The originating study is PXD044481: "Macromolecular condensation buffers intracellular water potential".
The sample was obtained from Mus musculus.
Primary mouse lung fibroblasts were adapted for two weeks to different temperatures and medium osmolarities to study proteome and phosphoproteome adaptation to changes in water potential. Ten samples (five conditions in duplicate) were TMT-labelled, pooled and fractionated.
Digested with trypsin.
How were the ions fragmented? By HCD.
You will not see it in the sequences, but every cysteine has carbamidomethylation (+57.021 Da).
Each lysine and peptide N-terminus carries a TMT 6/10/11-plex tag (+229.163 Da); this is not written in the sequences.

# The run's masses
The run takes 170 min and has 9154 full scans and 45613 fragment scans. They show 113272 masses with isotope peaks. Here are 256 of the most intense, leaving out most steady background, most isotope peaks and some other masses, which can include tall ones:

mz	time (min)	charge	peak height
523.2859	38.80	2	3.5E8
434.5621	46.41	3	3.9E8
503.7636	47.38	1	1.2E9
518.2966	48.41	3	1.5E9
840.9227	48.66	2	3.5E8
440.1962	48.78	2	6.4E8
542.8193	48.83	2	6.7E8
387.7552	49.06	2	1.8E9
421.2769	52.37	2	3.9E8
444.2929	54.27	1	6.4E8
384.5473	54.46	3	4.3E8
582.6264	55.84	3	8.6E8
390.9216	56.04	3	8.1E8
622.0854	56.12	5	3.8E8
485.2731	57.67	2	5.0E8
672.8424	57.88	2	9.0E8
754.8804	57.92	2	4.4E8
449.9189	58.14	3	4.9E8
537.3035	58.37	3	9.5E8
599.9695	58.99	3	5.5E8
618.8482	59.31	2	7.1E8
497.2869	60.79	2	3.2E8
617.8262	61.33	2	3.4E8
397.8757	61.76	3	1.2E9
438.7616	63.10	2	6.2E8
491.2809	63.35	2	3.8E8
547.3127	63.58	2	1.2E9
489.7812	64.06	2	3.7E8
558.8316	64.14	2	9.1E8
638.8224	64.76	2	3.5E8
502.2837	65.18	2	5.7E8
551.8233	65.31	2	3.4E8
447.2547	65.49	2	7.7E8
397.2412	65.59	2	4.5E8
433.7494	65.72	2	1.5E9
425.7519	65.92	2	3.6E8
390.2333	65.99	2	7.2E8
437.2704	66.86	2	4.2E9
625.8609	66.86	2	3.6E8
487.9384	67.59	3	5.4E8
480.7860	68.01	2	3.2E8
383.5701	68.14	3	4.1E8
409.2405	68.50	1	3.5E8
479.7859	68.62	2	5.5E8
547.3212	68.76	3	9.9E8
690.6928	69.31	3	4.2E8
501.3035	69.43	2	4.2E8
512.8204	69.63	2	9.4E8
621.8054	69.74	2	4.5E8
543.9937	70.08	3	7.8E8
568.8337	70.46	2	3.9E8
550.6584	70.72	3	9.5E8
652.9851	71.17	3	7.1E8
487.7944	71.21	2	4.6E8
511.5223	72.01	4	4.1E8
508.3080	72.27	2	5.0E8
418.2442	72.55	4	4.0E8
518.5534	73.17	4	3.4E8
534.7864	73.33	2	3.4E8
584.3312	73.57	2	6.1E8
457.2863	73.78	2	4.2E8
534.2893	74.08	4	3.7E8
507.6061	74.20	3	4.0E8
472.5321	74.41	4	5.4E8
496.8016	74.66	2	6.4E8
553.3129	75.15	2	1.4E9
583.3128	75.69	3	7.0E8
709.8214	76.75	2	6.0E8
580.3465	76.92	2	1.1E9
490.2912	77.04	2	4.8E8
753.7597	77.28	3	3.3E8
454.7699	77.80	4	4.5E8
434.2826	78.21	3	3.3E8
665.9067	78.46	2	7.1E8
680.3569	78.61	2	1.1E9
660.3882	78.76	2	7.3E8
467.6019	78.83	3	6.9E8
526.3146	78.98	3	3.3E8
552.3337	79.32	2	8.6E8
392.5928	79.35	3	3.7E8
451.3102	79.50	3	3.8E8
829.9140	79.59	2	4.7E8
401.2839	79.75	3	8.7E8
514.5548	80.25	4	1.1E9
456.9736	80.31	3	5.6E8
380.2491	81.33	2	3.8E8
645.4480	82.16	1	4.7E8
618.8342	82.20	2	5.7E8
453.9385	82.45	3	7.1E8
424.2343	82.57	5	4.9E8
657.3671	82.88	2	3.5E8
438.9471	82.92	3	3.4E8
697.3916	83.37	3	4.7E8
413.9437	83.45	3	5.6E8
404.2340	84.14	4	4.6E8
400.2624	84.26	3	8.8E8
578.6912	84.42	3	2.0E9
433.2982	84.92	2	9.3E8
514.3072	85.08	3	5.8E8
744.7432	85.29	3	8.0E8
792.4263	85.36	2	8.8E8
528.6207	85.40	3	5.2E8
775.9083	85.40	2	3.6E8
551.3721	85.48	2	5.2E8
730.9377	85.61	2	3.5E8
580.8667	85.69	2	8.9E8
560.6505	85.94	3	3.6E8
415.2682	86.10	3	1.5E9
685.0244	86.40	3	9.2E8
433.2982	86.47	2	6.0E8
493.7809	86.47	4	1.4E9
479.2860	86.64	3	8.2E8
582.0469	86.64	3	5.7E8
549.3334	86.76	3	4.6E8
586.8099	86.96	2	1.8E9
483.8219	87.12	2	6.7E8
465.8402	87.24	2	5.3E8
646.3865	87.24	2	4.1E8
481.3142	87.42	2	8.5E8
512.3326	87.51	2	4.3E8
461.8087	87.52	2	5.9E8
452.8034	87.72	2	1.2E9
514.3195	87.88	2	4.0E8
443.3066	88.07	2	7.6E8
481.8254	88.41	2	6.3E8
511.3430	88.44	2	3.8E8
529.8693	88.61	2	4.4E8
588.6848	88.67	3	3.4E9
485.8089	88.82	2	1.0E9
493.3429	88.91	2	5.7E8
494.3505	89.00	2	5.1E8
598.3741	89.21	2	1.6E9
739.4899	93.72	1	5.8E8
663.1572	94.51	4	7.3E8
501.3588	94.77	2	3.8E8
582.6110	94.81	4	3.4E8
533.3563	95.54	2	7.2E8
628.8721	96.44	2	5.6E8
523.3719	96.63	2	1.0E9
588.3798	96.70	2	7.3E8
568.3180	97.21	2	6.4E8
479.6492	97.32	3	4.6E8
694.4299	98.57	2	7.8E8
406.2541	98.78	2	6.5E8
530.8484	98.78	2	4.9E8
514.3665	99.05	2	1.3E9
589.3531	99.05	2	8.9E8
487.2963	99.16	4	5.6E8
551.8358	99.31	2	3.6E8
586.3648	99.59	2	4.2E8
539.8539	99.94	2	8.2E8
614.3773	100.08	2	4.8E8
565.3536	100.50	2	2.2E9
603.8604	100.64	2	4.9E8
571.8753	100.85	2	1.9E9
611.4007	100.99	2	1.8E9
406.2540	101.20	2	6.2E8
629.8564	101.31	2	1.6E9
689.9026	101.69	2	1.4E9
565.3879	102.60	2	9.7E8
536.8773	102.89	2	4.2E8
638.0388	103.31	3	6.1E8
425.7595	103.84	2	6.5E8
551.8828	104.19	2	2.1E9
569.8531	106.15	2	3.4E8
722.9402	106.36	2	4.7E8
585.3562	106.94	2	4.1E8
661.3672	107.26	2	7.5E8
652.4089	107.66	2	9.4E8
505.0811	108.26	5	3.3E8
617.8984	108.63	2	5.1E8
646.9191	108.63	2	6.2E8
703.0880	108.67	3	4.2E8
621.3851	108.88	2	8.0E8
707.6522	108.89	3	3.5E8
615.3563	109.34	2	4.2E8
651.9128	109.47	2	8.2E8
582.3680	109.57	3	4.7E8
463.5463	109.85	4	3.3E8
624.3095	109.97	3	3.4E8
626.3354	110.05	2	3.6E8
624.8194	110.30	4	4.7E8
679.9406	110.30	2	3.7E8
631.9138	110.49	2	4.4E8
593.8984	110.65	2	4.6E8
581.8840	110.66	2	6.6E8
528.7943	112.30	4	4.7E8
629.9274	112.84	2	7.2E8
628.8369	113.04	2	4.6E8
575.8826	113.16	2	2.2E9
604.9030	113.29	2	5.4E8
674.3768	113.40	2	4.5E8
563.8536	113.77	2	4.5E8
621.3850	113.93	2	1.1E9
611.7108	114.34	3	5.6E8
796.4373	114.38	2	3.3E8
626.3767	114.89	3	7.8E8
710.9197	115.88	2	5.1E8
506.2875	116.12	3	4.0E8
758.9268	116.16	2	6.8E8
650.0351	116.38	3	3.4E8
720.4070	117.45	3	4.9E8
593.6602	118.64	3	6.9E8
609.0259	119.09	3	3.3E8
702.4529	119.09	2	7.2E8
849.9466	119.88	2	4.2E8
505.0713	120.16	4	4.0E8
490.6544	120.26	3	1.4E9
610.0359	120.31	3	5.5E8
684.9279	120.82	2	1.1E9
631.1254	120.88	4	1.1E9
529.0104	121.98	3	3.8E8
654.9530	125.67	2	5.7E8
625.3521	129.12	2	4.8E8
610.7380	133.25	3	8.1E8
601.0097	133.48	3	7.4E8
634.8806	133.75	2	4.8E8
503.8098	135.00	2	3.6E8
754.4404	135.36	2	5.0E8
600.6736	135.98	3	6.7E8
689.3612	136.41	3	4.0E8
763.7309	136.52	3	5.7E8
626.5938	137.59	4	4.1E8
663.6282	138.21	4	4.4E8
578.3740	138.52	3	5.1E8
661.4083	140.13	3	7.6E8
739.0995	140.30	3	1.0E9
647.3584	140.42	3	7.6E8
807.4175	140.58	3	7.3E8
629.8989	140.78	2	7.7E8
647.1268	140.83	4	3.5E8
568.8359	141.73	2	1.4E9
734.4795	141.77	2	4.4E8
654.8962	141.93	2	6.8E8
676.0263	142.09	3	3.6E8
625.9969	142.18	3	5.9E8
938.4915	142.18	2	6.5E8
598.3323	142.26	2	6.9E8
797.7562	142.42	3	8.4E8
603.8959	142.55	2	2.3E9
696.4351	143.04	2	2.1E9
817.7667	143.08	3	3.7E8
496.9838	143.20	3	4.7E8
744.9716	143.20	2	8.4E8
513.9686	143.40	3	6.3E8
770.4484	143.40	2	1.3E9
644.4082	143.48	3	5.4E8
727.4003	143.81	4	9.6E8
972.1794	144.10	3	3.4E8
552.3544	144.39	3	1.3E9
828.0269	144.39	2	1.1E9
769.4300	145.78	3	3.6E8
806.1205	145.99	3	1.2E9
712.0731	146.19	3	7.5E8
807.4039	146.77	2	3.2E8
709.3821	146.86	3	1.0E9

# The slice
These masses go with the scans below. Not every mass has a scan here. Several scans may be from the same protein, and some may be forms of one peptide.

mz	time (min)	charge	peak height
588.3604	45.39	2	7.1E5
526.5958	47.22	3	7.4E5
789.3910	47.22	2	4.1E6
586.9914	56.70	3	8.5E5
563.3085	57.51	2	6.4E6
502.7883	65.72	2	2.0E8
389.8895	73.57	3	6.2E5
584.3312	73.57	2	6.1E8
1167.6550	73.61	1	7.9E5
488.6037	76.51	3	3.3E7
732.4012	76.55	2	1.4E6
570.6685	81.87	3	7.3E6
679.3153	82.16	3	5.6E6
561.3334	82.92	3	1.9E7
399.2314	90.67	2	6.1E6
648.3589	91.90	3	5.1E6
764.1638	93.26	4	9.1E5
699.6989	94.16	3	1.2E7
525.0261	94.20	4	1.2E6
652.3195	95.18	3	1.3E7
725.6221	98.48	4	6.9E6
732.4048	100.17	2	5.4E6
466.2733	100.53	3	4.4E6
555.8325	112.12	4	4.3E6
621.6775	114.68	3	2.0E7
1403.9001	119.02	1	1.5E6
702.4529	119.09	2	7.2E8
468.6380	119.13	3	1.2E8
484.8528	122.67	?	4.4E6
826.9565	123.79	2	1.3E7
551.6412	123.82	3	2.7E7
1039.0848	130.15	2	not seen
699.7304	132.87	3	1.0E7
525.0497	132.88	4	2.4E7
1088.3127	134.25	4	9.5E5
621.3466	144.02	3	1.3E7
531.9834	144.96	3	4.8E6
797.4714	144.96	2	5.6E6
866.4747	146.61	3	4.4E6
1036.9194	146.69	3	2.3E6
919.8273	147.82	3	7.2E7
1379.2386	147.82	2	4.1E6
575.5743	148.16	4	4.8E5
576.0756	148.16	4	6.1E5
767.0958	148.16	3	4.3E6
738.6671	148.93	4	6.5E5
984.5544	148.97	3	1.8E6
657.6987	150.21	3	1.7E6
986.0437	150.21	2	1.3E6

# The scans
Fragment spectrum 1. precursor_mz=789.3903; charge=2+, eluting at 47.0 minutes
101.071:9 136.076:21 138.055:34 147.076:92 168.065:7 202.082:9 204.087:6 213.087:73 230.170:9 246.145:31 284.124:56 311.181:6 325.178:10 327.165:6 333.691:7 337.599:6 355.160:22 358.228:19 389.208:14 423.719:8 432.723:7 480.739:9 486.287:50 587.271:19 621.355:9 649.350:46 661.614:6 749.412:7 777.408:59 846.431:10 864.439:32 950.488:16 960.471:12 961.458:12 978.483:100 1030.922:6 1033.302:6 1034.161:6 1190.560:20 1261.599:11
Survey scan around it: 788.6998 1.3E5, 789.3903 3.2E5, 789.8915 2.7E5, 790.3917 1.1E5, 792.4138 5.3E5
Call: QQYQSNPDAAVQ - 99%
Protein: 3-phosphoinositide-dependent protein kinase 1 (Pdpk1, Q9Z2A0)
Annotation:
y1 147.076
y2 246.145
b1 358.228
b2 486.287
b3 649.350
b4 777.408
b5 864.439
b6 978.483
b8 1190.560
b9 1261.599
b5-H2O 846.431
b6-H2O 960.471
b6-NH3 961.458
a3 621.355
a4 749.412
a6 950.488
internal SN 202.082
internal PD 213.087
internal PDA 284.124
internal PDAA 355.160
immonium Q 101.071
immonium Y 136.076
intact tag 230.170

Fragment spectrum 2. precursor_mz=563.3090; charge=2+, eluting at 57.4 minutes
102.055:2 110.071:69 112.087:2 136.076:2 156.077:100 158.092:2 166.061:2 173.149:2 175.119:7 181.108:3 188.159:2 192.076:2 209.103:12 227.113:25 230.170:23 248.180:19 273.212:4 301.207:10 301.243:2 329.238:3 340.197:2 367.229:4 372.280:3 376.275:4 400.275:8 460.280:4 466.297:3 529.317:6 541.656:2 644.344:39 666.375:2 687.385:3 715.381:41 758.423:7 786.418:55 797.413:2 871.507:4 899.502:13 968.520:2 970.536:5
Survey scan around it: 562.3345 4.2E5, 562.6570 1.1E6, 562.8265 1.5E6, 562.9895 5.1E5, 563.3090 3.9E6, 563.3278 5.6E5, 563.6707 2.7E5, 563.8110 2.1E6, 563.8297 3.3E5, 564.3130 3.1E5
Call: AVEDAALAH - 99%
Protein: MAP kinase-activated protein kinase 2 (Mapkapk2, P49138)
Annotation:
y1 156.077
y2 227.113
y3 340.197
b1 301.207
b2 400.275
b3 529.317
b4 644.344
b5 715.381
b6 786.418
b7 899.502
b8 970.536
y2-H2O 209.103
a1 273.212
a2 372.280
a5 687.385
a6 758.423
a7 871.507
immonium E 102.055
immonium H 110.071
intact tag 230.170

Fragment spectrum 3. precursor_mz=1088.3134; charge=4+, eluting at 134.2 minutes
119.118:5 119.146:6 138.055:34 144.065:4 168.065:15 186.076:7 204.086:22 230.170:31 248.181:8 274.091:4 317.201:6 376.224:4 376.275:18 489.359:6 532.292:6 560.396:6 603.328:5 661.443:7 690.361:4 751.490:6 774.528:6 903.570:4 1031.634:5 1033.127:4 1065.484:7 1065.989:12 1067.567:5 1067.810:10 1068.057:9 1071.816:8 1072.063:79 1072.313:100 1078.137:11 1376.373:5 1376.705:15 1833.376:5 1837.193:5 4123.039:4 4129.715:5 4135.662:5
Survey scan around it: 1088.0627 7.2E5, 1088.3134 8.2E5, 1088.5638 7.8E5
Call: SSQASGM[Oxidation]SEQASATCPPRDPEQVAELKQELTALK as its M+2 isotope - 70%; else SSQASGMSEQASATCP[Oxidation]PRDPEQVAELKQELTALK as its M+2 isotope - 10%; else SSQASGMSEQASATCPP[Oxidation]RDPEQVAELKQELTALK as its M+2 isotope - 10%; else something else - 10%
The peaks do not settle the modification site.
Protein: General vesicular transport factor p115 (Uso1, Q9Z1Z0)
Annotation (first sequence):
y1 376.275
y2 489.359
y3 560.396
y4 661.443
y5 774.528
y6 903.570
y7 1031.634
y9^2 751.490
y15^2 1078.137
b1 317.201
b3 532.292
b4 603.328
b5 690.361
parent-CH4SO^4 1071.816
intact tag 230.170
parent-CH4SO^4 M+1 1072.063
parent-CH4SO^4 M+2 1072.313

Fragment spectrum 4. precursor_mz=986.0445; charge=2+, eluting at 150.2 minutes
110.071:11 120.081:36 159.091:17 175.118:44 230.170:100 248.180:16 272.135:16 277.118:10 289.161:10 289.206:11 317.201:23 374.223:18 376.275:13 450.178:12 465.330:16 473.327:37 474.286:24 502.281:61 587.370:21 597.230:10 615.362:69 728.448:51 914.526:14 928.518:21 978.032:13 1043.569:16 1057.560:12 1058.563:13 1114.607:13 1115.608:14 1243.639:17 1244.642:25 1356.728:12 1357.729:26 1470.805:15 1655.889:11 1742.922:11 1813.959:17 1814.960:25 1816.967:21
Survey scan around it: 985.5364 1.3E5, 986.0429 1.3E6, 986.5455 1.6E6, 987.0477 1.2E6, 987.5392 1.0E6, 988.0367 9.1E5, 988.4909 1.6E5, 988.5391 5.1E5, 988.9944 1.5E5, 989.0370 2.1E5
Call: SGQLLWEALENLVNR - 99%
Protein: Inverted formin-2 (Inf2, Q0GNC1)
Annotation:
y1 175.118
y2 289.161
y8 928.518
y9 1057.560
y10 1243.639
b1 317.201
b2 374.223
b3 502.281
b4 615.362
b5 728.448
b6 914.526
b7 1043.569
b8 1114.607
b10 1356.728
y2-NH3 272.135
a1 289.206
a3 474.286
a4 587.370
immonium W 159.091
intact tag 230.170
y9 M+1 1058.563
b8 M+1 1115.608
y10 M+1 1244.642

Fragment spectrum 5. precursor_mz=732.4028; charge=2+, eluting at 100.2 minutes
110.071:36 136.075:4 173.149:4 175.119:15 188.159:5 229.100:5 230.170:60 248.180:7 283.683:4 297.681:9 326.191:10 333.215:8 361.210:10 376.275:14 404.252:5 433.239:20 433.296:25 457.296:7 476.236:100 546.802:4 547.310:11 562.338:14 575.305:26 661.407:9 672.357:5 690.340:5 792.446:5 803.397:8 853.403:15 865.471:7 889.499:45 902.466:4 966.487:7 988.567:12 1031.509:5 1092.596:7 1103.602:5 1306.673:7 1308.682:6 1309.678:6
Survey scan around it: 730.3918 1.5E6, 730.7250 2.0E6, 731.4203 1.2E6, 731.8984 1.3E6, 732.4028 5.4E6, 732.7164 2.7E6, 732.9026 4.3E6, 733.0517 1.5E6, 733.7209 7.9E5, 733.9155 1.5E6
Call: MDVPMVEGK - 99%
Protein: Putative monooxygenase p33MONOX (P33monox, Q9DBN4)
Annotation:
y1 376.275
y2 433.296
y3 562.338
y4 661.407
y5 792.446
y6 889.499
y7 988.567
y8 1103.602
b1 361.210
b2 476.236
b3 575.305
b4 672.357
b5 803.397
b6 902.466
b7 1031.509
a1 333.215
a3 547.310
internal PM 229.100
intact tag 230.170

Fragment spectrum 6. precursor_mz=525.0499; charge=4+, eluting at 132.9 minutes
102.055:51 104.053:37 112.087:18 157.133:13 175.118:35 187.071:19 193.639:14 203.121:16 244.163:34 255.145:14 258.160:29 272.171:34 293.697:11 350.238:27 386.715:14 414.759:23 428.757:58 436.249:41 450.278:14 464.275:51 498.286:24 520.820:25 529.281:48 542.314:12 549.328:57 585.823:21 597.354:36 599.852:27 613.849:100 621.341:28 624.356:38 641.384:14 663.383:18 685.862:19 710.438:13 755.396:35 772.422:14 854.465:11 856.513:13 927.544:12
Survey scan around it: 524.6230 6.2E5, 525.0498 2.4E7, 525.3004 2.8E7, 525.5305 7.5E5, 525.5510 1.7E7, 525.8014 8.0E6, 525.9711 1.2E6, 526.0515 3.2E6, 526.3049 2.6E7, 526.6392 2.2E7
Call: REVLEALGEVMVNRPR - 99%
Protein: ATP-binding cassette sub-family F member 1 (Abcf1, Q6P542)
Annotation:
y1 175.118
y2 272.171
y4 542.314
y5 641.384
y6 772.422
y6^2 386.715
y7^2 436.249
y9^2 529.281
y10^2 585.823
y11^2 621.341
y12^2 685.862
b1^2 193.639
b2^2 258.160
b5 856.513
b5^2 428.757
b6 927.544
b6^2 464.275
b7^2 520.820
b8^2 549.328
b9^2 613.849
b10^2 663.383
y2-NH3 255.145
y5-NH3 624.356
y6-NH3 755.396
y7-NH3 854.465
b2-NH3 498.286
b3-NH3 597.354
b4-NH3 710.438
internal GE 187.071
immonium E 102.055
immonium M 104.053
immonium R-NH3 112.087

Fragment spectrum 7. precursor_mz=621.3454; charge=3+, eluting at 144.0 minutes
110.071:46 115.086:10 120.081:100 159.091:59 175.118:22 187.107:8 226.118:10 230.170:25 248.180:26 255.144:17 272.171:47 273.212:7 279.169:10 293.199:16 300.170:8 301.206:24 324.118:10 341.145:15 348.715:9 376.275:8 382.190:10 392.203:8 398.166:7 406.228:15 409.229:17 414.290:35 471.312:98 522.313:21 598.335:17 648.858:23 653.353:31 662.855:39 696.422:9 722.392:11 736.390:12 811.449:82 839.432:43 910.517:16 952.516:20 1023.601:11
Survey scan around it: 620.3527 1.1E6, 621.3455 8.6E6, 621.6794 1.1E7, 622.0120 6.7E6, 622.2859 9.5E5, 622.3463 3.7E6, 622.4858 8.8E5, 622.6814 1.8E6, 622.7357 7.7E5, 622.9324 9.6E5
Call: ALGPQDVLWMLHPR - 99%
Protein: L-fucose kinase (Fcsk, Q7TMC8)
Annotation:
y1 175.118
y2 272.171
y3 409.229
y4 522.313
y5 653.353
y6 839.432
y7 952.516
b1 301.206
b2 414.290
b3 471.312
b5 696.422
b6 811.449
b7 910.517
b8 1023.601
y2-NH3 255.144
y3-NH3 392.203
a1 273.212
internal PQ 226.118
internal LW 300.170
internal PQD 341.145
internal MLH 382.190
internal GPQD 398.166
immonium H 110.071
immonium W 159.091
intact tag 230.170

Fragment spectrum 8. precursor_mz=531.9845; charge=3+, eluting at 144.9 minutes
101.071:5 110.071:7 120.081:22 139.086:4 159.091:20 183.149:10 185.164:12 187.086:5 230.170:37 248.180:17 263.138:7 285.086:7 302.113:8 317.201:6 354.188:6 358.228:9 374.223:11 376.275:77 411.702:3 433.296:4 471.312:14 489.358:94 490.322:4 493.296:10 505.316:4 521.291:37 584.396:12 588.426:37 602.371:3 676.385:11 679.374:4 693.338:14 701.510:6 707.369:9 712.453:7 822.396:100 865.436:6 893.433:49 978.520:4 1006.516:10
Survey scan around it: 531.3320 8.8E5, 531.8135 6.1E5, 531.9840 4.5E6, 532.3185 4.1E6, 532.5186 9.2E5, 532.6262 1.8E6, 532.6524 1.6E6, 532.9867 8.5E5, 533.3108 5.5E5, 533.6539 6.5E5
Call: SGFWDALVLK - 99%
Protein: Testis development-related protein (Tdrp, Q8C5P7)
Annotation:
y1 376.275
y2 489.358
y3 588.426
y4 701.510
b1 317.201
b2 374.223
b3 521.291
b4 707.369
b5 822.396
b6 893.433
b7 1006.516
a3 493.296
a4 679.374
a6 865.436
a7 978.520
internal WD 302.113
immonium F 120.081
immonium W 159.091
intact tag 230.170

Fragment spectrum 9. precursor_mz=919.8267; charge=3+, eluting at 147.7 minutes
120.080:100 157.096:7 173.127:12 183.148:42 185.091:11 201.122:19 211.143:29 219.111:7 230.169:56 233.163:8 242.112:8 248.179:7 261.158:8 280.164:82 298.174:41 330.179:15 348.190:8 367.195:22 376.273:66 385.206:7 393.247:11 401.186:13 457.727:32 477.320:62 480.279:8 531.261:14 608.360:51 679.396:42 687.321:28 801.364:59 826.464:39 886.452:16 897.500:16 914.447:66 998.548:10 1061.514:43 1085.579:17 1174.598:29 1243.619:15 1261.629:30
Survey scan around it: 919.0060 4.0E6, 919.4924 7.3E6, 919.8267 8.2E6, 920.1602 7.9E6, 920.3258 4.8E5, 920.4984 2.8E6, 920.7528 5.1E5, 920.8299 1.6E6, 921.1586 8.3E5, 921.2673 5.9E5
Call: NNNDNIFLSPLSISTAFAMTK as its M+1 isotope - 90%
Protein: Antithrombin-III (SERPINC1, P41361, Bos taurus), a common contaminant
Annotation:
y1 376.273
y2 477.320
y3 608.360
y4 679.396
y5 826.464
y6 897.500
y7 998.548
y8 1085.579
b4 687.321
b5 801.364
b6 914.447
b7 1061.514
b8 1174.598
b9 1261.629
b9-H2O 1243.619
a6 886.452
internal SP-CO 157.096
internal LS-CO 173.127
internal PL-CO 183.148
internal SP 185.091
internal LS 201.122
internal PL 211.143
internal AF 219.111
internal IF-CO 233.163
internal IF 261.158
internal LSP-H2O 280.164
internal LSP 298.174
internal FLS-H2O 330.179
internal FLS 348.190
internal SPLS 385.206
immonium F 120.080
intact tag 230.169

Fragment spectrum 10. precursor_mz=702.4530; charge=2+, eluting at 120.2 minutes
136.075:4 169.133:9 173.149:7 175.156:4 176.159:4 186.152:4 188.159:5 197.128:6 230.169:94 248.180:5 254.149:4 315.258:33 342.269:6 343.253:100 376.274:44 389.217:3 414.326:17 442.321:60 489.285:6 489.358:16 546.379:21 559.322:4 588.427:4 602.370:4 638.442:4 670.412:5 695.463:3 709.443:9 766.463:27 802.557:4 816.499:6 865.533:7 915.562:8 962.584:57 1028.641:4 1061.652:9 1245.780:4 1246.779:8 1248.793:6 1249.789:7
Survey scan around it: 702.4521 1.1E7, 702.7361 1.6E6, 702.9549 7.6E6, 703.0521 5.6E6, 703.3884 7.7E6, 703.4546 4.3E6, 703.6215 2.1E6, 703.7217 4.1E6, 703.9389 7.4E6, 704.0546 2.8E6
Call: LVPVGYGIK - 99%
Protein: Elongation factor 1-beta (Eef1b, O70251)
Annotation:
y1 376.274
y2 489.358
y3 546.379
y4 709.443
y5 766.463
y6 865.533
y7 962.584
y8 1061.652
b1 343.253
b2 442.321
b4 638.442
b5 695.463
a1 315.258
a2 414.326
internal VP-CO 169.133
internal VP 197.128
internal PVG 254.149
immonium Y 136.075
intact tag 230.169

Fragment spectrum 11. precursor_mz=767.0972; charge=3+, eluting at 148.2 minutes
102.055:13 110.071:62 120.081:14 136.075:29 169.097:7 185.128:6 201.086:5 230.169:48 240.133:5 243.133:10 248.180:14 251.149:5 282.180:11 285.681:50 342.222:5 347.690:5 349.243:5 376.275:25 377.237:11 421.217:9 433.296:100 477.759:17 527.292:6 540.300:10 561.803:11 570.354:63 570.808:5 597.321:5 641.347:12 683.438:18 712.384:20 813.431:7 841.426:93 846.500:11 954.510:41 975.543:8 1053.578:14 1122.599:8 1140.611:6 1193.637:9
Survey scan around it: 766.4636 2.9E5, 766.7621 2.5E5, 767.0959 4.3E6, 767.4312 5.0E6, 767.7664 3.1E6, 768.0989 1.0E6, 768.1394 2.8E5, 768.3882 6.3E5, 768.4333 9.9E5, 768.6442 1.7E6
Call: FYTAEIVSALEYLHGK - 99%
Protein: 3-phosphoinositide-dependent protein kinase 1 (Pdpk1, Q9Z2A0)
Annotation:
y1 376.275
y2 433.296
y3 570.354
y3^2 285.681
y4 683.438
y4^2 342.222
y5 846.500
y6 975.543
b1 377.237
b2 540.300
b3 641.347
b4 712.384
b5 841.426
b6 954.510
b7 1053.578
b8 1140.611
b8-H2O 1122.599
b9-H2O 1193.637
a1 349.243
a5 813.431
internal AL 185.128
internal AE 201.086
internal EI 243.133
internal LH 251.149
immonium E 102.055
immonium H 110.071
immonium F 120.081
immonium Y 136.075
intact tag 230.169

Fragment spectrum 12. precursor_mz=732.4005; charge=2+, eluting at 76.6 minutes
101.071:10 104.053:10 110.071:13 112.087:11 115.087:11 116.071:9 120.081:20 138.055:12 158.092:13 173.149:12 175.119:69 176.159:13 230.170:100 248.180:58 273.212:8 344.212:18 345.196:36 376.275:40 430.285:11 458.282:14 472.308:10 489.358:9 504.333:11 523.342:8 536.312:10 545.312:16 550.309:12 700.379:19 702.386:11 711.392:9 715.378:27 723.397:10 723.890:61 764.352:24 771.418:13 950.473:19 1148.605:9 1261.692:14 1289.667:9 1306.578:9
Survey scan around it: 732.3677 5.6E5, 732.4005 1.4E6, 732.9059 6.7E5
Call: QRPEMGTFLR - 90%
Protein: Transmembrane protein 245 (Tmem245, B1AZA5)
Annotation:
y1 175.119
y4 536.312
y8 950.473
b9 1289.667
y1-NH3 158.092
a9 1261.692
parent-H2O^2 723.397
parent-NH3^2 723.890
immonium Q 101.071
immonium M 104.053
immonium R-NH3 112.087
immonium F 120.081
intact tag 230.170

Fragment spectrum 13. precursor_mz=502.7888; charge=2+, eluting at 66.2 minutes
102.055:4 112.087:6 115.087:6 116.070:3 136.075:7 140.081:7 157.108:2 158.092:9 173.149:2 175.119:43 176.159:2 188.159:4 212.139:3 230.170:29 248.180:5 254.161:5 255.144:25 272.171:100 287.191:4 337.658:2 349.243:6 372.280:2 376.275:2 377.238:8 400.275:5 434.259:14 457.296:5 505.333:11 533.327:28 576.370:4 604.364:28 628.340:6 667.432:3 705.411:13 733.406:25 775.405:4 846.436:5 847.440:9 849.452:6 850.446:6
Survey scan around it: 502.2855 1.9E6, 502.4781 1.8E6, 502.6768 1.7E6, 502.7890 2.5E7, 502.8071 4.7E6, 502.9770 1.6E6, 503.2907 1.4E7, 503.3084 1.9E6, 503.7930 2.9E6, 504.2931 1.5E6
Call: FGVAEPR - 99%
Protein: Cytochrome c oxidase subunit 6C (Cox6c, Q9CPQ1)
Annotation:
y1 175.119
y2 272.171
y6 628.340
b1 377.238
b2 434.259
b3 533.327
b4 604.364
b5 733.406
y1-H2O 157.108
y1-NH3 158.092
y2-H2O 254.161
y2-NH3 255.144
a1 349.243
a3 505.333
a4 576.370
a5 705.411
immonium E 102.055
immonium R-NH3 112.087
intact tag 230.170

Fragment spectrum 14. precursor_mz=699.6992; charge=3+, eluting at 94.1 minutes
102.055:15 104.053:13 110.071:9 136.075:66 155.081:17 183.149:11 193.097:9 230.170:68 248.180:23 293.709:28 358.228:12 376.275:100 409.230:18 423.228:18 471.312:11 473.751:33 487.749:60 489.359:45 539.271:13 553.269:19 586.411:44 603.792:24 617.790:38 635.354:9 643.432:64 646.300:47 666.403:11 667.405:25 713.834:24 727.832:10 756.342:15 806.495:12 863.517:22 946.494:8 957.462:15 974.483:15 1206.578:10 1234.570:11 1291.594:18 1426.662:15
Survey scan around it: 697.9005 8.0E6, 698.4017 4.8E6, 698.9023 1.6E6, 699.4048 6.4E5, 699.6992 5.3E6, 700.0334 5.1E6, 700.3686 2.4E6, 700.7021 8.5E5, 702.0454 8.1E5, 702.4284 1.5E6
Call: RLGCEEMEGYGPLK - 99%
Protein: 3-phosphoinositide-dependent protein kinase 1 (Pdpk1, Q9Z2A0)
Annotation:
y1 376.275
y2 489.359
y3 586.411
y3^2 293.709
y4 643.432
y5 806.495
y6 863.517
b5^2 423.228
b6 974.483
b6^2 487.749
b7^2 553.269
b8 1234.570
b8^2 617.790
b9 1291.594
b9^2 646.300
b10^2 727.832
b11^2 756.342
b6-NH3 957.462
a6 946.494
a8 1206.578
internal GP 155.081
immonium E 102.055
immonium M 104.053
immonium Y 136.075
intact tag 230.170

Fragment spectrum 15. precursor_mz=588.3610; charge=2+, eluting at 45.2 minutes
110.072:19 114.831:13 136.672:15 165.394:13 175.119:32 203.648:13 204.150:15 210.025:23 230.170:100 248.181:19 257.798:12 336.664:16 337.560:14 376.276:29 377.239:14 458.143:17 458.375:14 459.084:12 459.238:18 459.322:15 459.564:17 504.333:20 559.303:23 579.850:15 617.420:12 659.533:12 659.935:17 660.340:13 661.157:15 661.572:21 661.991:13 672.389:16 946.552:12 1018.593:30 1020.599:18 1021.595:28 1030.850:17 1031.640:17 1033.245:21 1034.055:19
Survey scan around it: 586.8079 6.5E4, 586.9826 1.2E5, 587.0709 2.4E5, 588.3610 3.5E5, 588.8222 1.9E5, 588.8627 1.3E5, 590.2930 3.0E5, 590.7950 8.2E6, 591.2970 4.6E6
Call: SNGAIQK - 90%
Protein: General vesicular transport factor p115 (Uso1, Q9Z1Z0)
Annotation:
y1 376.276
y2 504.333
y3 617.420
b4 559.303
b5 672.389
parent-NH3^2 579.850
intact tag 230.170

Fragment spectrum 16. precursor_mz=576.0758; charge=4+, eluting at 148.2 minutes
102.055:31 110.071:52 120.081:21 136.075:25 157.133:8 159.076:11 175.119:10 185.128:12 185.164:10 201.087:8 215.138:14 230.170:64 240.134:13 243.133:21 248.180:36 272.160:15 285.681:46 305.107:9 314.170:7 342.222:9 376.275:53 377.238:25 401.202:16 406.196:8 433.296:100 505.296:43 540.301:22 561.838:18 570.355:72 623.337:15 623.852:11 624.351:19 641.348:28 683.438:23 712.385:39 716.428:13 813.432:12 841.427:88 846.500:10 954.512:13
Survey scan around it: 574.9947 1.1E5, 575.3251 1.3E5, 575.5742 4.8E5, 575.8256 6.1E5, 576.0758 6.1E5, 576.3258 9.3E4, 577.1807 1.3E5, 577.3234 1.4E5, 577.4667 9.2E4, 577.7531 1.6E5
Call: FYTAEIVSALEYLHGK as its M+2 isotope - 99%
Protein: 3-phosphoinositide-dependent protein kinase 1 (Pdpk1, Q9Z2A0)
Annotation:
y1 376.275
y2 433.296
y3 570.355
y3^2 285.681
y4 683.438
y4^2 342.222
y5 846.500
y9^2 623.852
b1 377.238
b2 540.301
b3 641.348
b4 712.385
b5 841.427
b6 954.512
b3-H2O 623.337
a5 813.432
internal AL-CO 157.133
internal SA 159.076
internal AL 185.128
internal AE 201.087
internal EI-CO 215.138
internal EI 243.133
internal SAL 272.160
internal AEI 314.170
internal SALE 401.202
internal LEY 406.196
immonium E 102.055
immonium H 110.071
immonium F 120.081
immonium Y 136.075
intact tag 230.170
y9^2 M+1 624.351

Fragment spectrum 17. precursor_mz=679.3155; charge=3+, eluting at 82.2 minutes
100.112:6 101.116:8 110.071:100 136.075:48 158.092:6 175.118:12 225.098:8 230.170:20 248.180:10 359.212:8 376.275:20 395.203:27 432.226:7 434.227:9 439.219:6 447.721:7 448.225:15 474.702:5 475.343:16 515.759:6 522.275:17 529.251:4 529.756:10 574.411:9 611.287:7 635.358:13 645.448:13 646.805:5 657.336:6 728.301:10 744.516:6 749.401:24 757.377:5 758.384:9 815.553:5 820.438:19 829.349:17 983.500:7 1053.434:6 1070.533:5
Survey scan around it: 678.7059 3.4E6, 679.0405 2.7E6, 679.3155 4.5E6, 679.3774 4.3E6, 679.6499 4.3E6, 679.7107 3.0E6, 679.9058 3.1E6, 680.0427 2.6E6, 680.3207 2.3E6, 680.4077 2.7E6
Call: EYINAYSHTMSDYGR - 99%
Protein: Syntaxin-18 (Stx18, Q8VDS8)
Annotation:
y1 175.118
y3 395.203
y6 728.301
y7 829.349
y9 1053.434
b1 359.212
b2 522.275
b3 635.358
b4 749.401
b5 820.438
b6 983.500
b7 1070.533
y1-NH3 158.092
y8-H2O^2 474.702
internal SH 225.098
immonium H 110.071
immonium Y 136.075
intact tag 230.170

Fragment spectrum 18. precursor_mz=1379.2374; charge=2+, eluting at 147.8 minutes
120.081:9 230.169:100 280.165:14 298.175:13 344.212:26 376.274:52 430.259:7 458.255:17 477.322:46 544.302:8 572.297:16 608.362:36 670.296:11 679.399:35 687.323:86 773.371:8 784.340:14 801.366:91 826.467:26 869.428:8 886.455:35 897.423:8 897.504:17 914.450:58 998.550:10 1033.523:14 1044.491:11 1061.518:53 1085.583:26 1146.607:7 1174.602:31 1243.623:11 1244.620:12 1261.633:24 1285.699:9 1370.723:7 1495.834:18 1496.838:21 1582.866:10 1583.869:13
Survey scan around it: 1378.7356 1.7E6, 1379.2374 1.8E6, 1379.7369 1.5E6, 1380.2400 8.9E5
Call: NNNDNIFLSPLSISTAFAMTK as its M+1 isotope - 90%
Protein: Antithrombin-III (SERPINC1, P41361, Bos taurus), a common contaminant
Annotation:
y1 376.274
y2 477.322
y3 608.362
y4 679.399
y5 826.467
y6 897.504
y7 998.550
y8 1085.583
y10 1285.699
y12 1495.834
y13 1582.866
b1 344.212
b2 458.255
b3 572.297
b4 687.323
b5 801.366
b6 914.450
b7 1061.518
b8 1174.602
b9 1261.633
b4-NH3 670.296
b5-NH3 784.340
b6-NH3 897.423
b7-NH3 1044.491
b9-H2O 1243.623
a2 430.259
a3 544.302
a5 773.371
a6 886.455
a7 1033.523
a8 1146.607
internal LSP-H2O 280.165
internal LSP 298.175
immonium F 120.081
intact tag 230.169
b9-H2O M+1 1244.620
y12 M+1 1496.838
y13 M+1 1583.869

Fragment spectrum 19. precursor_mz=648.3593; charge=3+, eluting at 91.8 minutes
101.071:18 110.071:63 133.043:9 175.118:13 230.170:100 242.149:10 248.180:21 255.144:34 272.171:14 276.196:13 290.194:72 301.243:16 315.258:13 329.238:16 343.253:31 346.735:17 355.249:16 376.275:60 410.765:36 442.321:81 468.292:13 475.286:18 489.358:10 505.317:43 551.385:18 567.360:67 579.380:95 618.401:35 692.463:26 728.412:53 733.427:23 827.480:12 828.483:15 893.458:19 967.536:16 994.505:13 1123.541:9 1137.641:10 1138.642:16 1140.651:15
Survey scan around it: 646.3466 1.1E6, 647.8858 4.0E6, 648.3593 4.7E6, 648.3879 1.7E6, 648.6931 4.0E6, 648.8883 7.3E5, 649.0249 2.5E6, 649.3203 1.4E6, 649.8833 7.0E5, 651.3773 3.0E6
Call: IVHLQETCDLEK - 99%
Protein: Neurolysin, mitochondrial (Nln, Q91YP2)
Annotation:
y1 376.275
y2 505.317
y3 618.401
y4 733.427
y5 893.458
y6 994.505
y7 1123.541
b1 343.253
b2 442.321
b3 579.380
b3^2 290.194
b4 692.463
b4^2 346.735
b5^2 410.765
b6^2 475.286
a1 315.258
a3 551.385
internal LQ 242.149
immonium Q 101.071
immonium H 110.071
immonium C(cam) 133.043
intact tag 230.170
Likely also present: VGGGIDVPVPR (2+, m/z 647.89): y1 175.118, y2 272.171, y4 468.292, y5 567.360, b6 728.412, b7 827.480

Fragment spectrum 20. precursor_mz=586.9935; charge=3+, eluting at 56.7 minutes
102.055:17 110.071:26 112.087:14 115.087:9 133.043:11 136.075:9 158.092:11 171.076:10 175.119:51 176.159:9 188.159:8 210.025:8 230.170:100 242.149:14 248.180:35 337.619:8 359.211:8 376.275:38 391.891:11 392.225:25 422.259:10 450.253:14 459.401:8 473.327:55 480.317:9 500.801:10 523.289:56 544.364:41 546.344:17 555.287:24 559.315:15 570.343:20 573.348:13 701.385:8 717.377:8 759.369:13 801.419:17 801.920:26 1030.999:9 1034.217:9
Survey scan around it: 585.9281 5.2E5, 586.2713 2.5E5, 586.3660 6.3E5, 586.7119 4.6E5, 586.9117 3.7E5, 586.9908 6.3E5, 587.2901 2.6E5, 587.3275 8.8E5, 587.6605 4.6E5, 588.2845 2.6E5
Call: ESPSEERLEPK - 90%
Protein: Mitotic deacetylase associated SANT domain protein (Mideas, E9Q2I4)
Annotation:
y1 376.275
y2 473.327
y6^2 500.801
b1 359.211
b5 759.369
immonium E 102.055
immonium R-NH3 112.087
intact tag 230.170

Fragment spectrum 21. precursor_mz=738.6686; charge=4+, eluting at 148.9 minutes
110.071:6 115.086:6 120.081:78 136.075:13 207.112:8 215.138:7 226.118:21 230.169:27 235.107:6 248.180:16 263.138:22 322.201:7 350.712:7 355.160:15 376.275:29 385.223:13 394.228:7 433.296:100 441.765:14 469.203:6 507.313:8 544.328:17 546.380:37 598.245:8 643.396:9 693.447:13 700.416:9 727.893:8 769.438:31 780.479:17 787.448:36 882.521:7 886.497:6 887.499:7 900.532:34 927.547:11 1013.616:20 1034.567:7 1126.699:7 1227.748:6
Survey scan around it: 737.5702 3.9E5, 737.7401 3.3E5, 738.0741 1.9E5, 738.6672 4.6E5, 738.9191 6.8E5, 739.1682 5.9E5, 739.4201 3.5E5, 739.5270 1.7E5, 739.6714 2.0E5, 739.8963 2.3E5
Call: VTNVGSLLLTPQENESLFSFLGK - 99%
Protein: Actin nucleation-promoting factor WASL (Wasl, Q91YD9)
Annotation:
y1 376.275
y2 433.296
y3 546.380
y4 693.447
y5 780.479
y6 927.547
b3 544.328
b4 643.396
b5 700.416
b6 787.448
b7 900.532
b8 1013.616
b9 1126.699
b10 1227.748
b6-H2O 769.438
b7-H2O 882.521
internal FS-CO 207.112
internal LT 215.138
internal PQ 226.118
internal FS 235.107
internal PQE 355.160
internal PQEN 469.203
internal PQENE 598.245
immonium F 120.081
intact tag 230.169

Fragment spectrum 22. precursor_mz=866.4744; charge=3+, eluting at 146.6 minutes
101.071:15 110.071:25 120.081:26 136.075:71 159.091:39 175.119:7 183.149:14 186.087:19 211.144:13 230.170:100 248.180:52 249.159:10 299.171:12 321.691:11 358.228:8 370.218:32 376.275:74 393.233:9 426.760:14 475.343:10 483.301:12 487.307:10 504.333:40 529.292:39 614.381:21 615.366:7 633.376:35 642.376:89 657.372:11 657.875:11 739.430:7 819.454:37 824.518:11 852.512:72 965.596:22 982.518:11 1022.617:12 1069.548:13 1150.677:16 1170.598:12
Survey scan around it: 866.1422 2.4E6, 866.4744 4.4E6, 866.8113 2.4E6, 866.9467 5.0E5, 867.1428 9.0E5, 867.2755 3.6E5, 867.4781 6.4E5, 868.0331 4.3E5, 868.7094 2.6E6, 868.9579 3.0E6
Call: QGNLPLLGQYLTSYWEQK as its M+1 isotope - 99%
Protein: L-fucose kinase (Fcsk, Q7TMC8)
Annotation:
y1 376.275
y2 504.333
y3 633.376
y4 819.454
y5 982.518
y6 1069.548
y7 1170.598
b1 358.228
b3 529.292
b4 642.376
b5 739.430
b6 852.512
b7 965.596
b8 1022.617
b9 1150.677
y2-NH3 487.307
y3-H2O 615.366
a4 614.381
a6 824.518
internal LP-CO 183.149
internal GQ 186.087
internal LP 211.144
internal LGQ 299.171
immonium Q 101.071
immonium Y 136.075
immonium W 159.091
intact tag 230.170

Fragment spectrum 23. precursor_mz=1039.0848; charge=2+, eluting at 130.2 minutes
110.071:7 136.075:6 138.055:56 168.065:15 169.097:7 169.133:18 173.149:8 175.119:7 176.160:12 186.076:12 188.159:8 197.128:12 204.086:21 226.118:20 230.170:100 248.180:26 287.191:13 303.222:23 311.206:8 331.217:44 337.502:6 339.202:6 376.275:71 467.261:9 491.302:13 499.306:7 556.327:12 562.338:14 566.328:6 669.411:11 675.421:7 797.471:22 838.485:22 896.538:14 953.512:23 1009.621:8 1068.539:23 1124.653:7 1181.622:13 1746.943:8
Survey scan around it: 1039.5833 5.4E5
Call: TPAGLQVLN[Deamidated]DYLADK - 99%
Protein: Elongation factor 1-beta (Eef1b, O70251)
Annotation:
y1 376.275
y2 491.302
y3 562.338
y4 675.421
y5 838.485
y6 953.512
y7 1068.539
y8 1181.622
y14 1746.943
b1 331.217
b3 499.306
b4 556.327
b5 669.411
b6 797.471
b7 896.538
b8 1009.621
b9 1124.653
a1 303.222
internal PA 169.097
internal PAG 226.118
internal PAGL 339.202
internal PAGLQ 467.261
internal PAGLQV 566.328
immonium Y 136.075
intact tag 230.170

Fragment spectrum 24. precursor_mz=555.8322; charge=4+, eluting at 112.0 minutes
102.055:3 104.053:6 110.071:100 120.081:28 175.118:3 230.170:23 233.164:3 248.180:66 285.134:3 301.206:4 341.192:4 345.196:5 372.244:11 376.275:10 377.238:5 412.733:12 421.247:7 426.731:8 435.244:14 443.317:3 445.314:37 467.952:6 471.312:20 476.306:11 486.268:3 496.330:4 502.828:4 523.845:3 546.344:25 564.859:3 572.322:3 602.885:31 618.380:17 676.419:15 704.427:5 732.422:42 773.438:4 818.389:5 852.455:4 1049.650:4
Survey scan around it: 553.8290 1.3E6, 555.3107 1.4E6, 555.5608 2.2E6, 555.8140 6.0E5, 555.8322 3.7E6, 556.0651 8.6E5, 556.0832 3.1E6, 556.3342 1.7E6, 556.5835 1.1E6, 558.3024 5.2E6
Call: AAVFNHFISDGVKK - 99%
Protein: Complement C3 (C3, P01027)
Annotation:
y1 376.275
y4^2 445.314
y5^2 502.828
y6^2 546.344
y7^2 602.885
y8^2 676.419
b1 301.206
b2 372.244
b3 471.312
b4 618.380
b5 732.422
b6^2 435.244
b6-NH3 852.455
b6-NH3^2 426.731
a3 443.317
a5 704.427
internal HF 285.134
immonium H 110.071
immonium F 120.081
intact tag 230.170

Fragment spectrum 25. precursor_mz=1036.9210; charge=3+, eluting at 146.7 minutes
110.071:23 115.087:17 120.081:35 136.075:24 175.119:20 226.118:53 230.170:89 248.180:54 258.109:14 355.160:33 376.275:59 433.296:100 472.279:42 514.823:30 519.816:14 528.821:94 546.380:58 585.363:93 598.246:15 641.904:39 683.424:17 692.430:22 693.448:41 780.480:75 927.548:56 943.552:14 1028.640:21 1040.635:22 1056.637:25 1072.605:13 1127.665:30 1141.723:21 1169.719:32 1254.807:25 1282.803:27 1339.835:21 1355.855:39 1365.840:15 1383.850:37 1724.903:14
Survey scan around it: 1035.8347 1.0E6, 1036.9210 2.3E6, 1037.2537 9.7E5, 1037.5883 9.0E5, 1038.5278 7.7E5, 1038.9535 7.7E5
Call: RVTNVGSLLLTPQENESLFSFLGK as its M+1 isotope - 99%
Protein: Actin nucleation-promoting factor WASL (Wasl, Q91YD9)
Annotation:
y1 376.275
y2 433.296
y3 546.380
y4 693.448
y5 780.480
y6 927.548
y7 1040.635
y8 1127.665
y13 1724.903
b7 943.552
b7^2 472.279
b8 1056.637
b8^2 528.821
b9 1169.719
b9^2 585.363
b10 1282.803
b10^2 641.904
b11 1383.850
b11^2 692.430
b8-H2O^2 519.816
b11-H2O 1365.840
b11-H2O^2 683.424
a8 1028.640
a9 1141.723
a10 1254.807
a11 1355.855
internal PQ 226.118
internal QE 258.109
internal PQE 355.160
internal PQENE 598.246
immonium F 120.081
intact tag 230.170

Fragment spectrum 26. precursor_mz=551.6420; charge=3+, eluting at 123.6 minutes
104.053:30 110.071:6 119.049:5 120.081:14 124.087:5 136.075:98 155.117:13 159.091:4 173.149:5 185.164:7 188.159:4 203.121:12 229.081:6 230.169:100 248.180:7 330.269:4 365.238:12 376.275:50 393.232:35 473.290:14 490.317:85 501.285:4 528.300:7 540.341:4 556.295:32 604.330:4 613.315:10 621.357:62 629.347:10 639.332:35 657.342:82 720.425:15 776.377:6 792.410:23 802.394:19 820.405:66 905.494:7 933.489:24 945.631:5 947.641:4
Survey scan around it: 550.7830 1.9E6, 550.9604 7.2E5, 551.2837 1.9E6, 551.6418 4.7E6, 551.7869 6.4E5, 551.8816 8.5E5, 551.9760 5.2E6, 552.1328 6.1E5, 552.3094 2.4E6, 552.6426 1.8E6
Call: YYTYLVMNK - 99%
Protein: Complement C3 (C3, P01027)
Annotation:
y1 376.275
y2 490.317
y3 621.357
y4 720.425
b1 393.232
b2 556.295
b3 657.342
b4 820.405
b5 933.489
y2-NH3 473.290
y3-NH3 604.330
b3-H2O 639.332
b4-H2O 802.394
a1 365.238
a2 528.300
a3 629.347
a4 792.410
a5 905.494
immonium M 104.053
immonium Y 136.075
intact tag 230.169

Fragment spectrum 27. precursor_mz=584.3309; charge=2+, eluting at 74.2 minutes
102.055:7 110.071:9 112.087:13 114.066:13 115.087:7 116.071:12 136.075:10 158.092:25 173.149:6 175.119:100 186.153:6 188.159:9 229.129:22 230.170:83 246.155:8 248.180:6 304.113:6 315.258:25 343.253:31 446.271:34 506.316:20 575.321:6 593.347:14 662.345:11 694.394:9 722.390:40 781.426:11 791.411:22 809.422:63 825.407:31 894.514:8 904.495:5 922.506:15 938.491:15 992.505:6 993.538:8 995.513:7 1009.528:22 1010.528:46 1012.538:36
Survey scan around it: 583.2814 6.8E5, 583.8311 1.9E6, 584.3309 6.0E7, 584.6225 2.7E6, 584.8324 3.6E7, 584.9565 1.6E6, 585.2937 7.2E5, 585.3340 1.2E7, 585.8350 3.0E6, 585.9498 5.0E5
Call: LYSESLAR - 99%
Protein: Rab GDP dissociation inhibitor beta (Gdi2, Q61598) (or a close relative)
Annotation:
y1 175.119
y2 246.155
y4 446.271
y6 662.345
y7 825.407
b1 343.253
b2 506.316
b3 593.347
b4 722.390
b5 809.422
b6 922.506
b7 993.538
y1-NH3 158.092
y2-NH3 229.129
b5-H2O 791.411
b6-H2O 904.495
a1 315.258
a4 694.394
a5 781.426
a6 894.514
internal SES 304.113
immonium E 102.055
immonium R-NH3 112.087
immonium Y 136.075
intact tag 230.170

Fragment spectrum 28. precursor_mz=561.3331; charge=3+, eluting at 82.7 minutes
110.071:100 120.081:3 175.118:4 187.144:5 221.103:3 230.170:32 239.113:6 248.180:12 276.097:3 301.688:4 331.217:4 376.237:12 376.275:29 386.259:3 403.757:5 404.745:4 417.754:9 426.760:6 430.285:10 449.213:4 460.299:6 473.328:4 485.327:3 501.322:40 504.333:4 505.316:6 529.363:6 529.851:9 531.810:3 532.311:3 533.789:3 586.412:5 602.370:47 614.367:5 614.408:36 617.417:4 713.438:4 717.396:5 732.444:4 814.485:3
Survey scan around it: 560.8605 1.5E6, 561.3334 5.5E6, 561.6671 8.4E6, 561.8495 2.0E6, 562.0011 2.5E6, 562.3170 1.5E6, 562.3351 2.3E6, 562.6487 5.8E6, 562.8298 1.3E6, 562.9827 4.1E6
Call: TVAIHTLDPEK - 99%
Protein: Complement C3 (C3, P01027)
Annotation:
y1 376.275
y2 505.316
y3 602.370
y3^2 301.688
y4 717.396
b1 331.217
b2 430.285
b3 501.322
b4 614.408
b5^2 376.237
b6^2 426.760
b6-H2O^2 417.754
b8-H2O^2 531.810
a3 473.328
a4 586.412
internal HT-H2O 221.103
internal HT 239.113
immonium H 110.071
intact tag 230.170
b8-H2O^2 M+1 532.311

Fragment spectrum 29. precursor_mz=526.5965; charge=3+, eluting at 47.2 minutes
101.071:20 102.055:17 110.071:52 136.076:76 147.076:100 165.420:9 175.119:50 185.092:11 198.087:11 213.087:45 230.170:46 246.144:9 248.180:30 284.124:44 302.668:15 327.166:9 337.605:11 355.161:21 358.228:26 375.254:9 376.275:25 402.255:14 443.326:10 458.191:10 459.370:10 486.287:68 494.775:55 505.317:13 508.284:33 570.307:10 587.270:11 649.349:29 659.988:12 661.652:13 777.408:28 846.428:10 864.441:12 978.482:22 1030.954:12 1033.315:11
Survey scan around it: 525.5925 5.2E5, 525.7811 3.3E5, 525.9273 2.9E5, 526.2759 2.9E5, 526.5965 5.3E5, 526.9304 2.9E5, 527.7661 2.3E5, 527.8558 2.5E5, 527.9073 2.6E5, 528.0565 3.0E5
The same neutral mass as scan 1, in a different charge state and at about the same time. Shared peaks include scan 1's b1, b2, b3, b4, b5, b6, y1 and y2.
Call: QQYQSNPDAAVQ - 99%
Protein: 3-phosphoinositide-dependent protein kinase 1 (Pdpk1, Q9Z2A0)
Annotation:
y1 147.076
y2 246.144
b1 358.228
b2 486.287
b3 649.349
b4 777.408
b5 864.441
b6 978.482
b5-H2O 846.428
internal PDA 284.124
internal PDAA 355.161
immonium Q 101.071
immonium Y 136.076
intact tag 230.170

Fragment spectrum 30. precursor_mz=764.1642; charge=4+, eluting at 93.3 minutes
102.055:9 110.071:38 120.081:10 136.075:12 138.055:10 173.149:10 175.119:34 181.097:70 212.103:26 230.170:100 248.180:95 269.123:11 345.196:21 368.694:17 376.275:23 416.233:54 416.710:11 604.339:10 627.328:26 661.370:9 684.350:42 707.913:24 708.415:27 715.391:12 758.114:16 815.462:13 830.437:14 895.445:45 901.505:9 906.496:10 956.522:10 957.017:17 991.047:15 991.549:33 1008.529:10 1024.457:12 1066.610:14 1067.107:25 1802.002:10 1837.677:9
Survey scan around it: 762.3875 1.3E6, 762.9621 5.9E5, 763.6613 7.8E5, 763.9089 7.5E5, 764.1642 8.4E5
Call: DAPNGPNLPM[Oxidation]ATVDIKNPEITTNR as its M+1 isotope - 65%; else DAPNGPNLP[Oxidation]MATVDIKNPEITTNR as its M+1 isotope - 20%; else DAPNGPNLPM[Oxidation]ATVDIKN[Deamidated]PEITTNR - 5%
Protein: Actin nucleation-promoting factor WASL (Wasl, Q91YD9)
Annotation (first sequence):
y1 175.119
y5 604.339
y7 830.437
y10^2 707.913
b1 345.196
b2 416.233
b4 627.328
b5 684.350
b7 895.445
b8 1008.529
internal PNG 269.123
immonium E 102.055
intact tag 230.170
y10^2 M+1 708.415

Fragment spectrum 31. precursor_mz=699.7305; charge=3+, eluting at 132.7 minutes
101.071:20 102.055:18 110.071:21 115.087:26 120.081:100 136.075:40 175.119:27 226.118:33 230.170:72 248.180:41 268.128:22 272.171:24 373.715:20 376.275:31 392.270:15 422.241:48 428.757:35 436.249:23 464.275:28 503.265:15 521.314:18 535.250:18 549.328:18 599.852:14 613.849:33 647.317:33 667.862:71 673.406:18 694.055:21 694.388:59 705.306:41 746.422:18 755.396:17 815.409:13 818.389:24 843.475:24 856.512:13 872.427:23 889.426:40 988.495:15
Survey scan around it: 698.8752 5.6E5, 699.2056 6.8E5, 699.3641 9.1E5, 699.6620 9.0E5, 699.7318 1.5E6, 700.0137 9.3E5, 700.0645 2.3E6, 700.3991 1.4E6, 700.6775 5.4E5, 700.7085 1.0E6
The same neutral mass as scan 6, in a different charge state and at about the same time. Shared peaks include that scan's b5, b5^2, b6^2, b8^2, b9^2, y1, y2 and y7^2.
Call: REVLEALGEVMVNRPR - 90%
Protein: ATP-binding cassette sub-family F member 1 (Abcf1, Q6P542)
Annotation:
y1 175.119
y2 272.171
y7^2 436.249
b5 856.512
b5^2 428.757
b6^2 464.275
b8^2 549.328
b9^2 613.849
y6-NH3 755.396
parent-NH3^3 694.055
immonium E 102.055
intact tag 230.170

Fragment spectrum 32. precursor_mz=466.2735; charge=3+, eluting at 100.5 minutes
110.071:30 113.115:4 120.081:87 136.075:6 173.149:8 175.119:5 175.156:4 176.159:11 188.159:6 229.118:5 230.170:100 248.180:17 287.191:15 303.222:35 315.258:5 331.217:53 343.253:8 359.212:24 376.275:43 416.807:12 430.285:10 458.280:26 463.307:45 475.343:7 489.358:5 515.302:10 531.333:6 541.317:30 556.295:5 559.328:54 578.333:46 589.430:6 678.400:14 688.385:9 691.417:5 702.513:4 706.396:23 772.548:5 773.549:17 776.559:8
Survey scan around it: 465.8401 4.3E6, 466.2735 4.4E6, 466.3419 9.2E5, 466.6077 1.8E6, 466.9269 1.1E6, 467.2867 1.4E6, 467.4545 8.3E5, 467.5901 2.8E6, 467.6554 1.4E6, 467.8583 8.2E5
Call: EVTFLDSK - 99%
Protein: Inverted formin-2 (Inf2, Q0GNC1)
Annotation:
y1 376.275
y2 463.307
y3 578.333
y4 691.417
b1 359.212
b2 458.280
b3 559.328
b4 706.396
b3-H2O 541.317
b4-H2O 688.385
a1 331.217
a2 430.285
a3 531.333
a4 678.400
internal LD 229.118
immonium F 120.081
intact tag 230.170

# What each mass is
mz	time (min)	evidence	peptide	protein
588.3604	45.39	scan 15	SNGAIQK	Uso1
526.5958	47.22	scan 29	QQYQSNPDAAVQ	Pdpk1
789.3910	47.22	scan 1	QQYQSNPDAAVQ	Pdpk1
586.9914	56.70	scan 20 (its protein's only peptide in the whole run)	ESPSEERLEPK	Mideas (rests on one peptide)
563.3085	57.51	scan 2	AVEDAALAH	Mapkapk2
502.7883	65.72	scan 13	FGVAEPR	Cox6c
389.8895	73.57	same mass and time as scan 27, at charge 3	LYSESLAR	Gdi2 (or a close relative)
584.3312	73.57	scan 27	LYSESLAR	Gdi2 (or a close relative)
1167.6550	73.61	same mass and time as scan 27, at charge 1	LYSESLAR	Gdi2 (or a close relative)
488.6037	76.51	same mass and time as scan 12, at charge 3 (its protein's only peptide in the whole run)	QRPEMGTFLR	Tmem245 (rests on one peptide)
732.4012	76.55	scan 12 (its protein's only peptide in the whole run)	QRPEMGTFLR	Tmem245 (rests on one peptide)
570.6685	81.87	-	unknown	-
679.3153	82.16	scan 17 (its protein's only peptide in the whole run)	EYINAYSHTMSDYGR	Stx18 (rests on one peptide)
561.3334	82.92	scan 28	TVAIHTLDPEK	C3
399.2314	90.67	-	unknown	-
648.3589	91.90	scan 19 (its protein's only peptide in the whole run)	IVHLQETCDLEK	Nln (rests on one peptide)
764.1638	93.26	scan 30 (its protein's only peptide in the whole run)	DAPNGPNLPM[Oxidation]ATVDIKNPEITTNR as its M+1 isotope (modification uncertain)	Wasl (rests on one peptide)
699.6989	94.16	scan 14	RLGCEEMEGYGPLK	Pdpk1
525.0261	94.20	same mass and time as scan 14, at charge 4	RLGCEEMEGYGPLK	Pdpk1
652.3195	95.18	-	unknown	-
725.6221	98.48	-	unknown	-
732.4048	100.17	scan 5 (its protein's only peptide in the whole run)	MDVPMVEGK	P33monox (rests on one peptide)
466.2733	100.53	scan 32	EVTFLDSK	Inf2
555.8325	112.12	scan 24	AAVFNHFISDGVKK	C3
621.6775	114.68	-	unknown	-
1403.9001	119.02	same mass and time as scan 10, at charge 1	LVPVGYGIK	Eef1b
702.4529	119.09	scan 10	LVPVGYGIK	Eef1b
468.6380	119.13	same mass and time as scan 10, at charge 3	LVPVGYGIK	Eef1b
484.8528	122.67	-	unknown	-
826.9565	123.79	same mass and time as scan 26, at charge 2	YYTYLVMNK	C3
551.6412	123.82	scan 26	YYTYLVMNK	C3
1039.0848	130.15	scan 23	TPAGLQVLN[Deamidated]DYLADK	Eef1b
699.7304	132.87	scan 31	REVLEALGEVMVNRPR	Abcf1
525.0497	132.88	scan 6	REVLEALGEVMVNRPR	Abcf1
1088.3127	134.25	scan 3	SSQASGM[Oxidation]SEQASATCPPRDPEQVAELKQELTALK as its M+2 isotope (site uncertain)	Uso1
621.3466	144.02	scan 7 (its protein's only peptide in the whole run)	ALGPQDVLWMLHPR	Fcsk (rests on one peptide)
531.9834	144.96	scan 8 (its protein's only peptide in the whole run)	SGFWDALVLK	Tdrp (rests on one peptide)
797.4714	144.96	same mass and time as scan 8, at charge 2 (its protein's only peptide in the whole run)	SGFWDALVLK	Tdrp (rests on one peptide)
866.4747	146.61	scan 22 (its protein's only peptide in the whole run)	QGNLPLLGQYLTSYWEQK as its M+1 isotope	Fcsk (rests on one peptide)
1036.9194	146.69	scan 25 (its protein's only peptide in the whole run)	RVTNVGSLLLTPQENESLFSFLGK as its M+1 isotope	Wasl (rests on one peptide)
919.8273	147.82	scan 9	NNNDNIFLSPLSISTAFAMTK as its M+1 isotope	SERPINC1 of Bos taurus, a contaminant
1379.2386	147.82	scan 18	NNNDNIFLSPLSISTAFAMTK as its M+1 isotope	SERPINC1 of Bos taurus, a contaminant
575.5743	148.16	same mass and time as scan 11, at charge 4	FYTAEIVSALEYLHGK	Pdpk1
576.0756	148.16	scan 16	FYTAEIVSALEYLHGK as its M+2 isotope	Pdpk1
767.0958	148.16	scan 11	FYTAEIVSALEYLHGK	Pdpk1
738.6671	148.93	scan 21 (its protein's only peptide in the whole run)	VTNVGSLLLTPQENESLFSFLGK	Wasl (rests on one peptide)
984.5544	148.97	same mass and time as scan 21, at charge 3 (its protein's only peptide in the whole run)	VTNVGSLLLTPQENESLFSFLGK	Wasl (rests on one peptide)
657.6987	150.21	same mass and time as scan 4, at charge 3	SGQLLWEALENLVNR	Inf2
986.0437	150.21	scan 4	SGQLLWEALENLVNR	Inf2

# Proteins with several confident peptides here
- Scans 1, 11, 14, 16 and 29: 3 peptides of 3-phosphoinositide-dependent protein kinase 1 (Pdpk1, Q9Z2A0). These scans cover residues 187-202, 327-340 and 548-559 of its 559 residues.
- Scans 3 and 15: 2 peptides of General vesicular transport factor p115 (Uso1, Q9Z1Z0). These scans cover residues 196-202 and 765-798 of its 959 residues.
- Scans 4 and 32: 2 peptides of Inverted formin-2 (Inf2, Q0GNC1). These scans cover residues 307-321 and 662-669 of its 1273 residues.
- Scans 7 and 22: 2 peptides of L-fucose kinase (Fcsk, Q7TMC8). These scans cover residues 499-512 and 976-993 of its 1090 residues.
- Scans 10 and 23: 2 peptides of Elongation factor 1-beta (Eef1b, O70251). These scans cover residues 8-22 and 177-185 of its 225 residues.
- Scans 21, 25 and 30: 3 peptides of Actin nucleation-promoting factor WASL (Wasl, Q91YD9). These scans cover residues 10-33 and 147-170 of its 501 residues.
- Scans 24, 26 and 28: 3 peptides of Complement C3 (C3, P01027). These scans cover residues 489-497, 914-927 and 941-951 of its 1663 residues.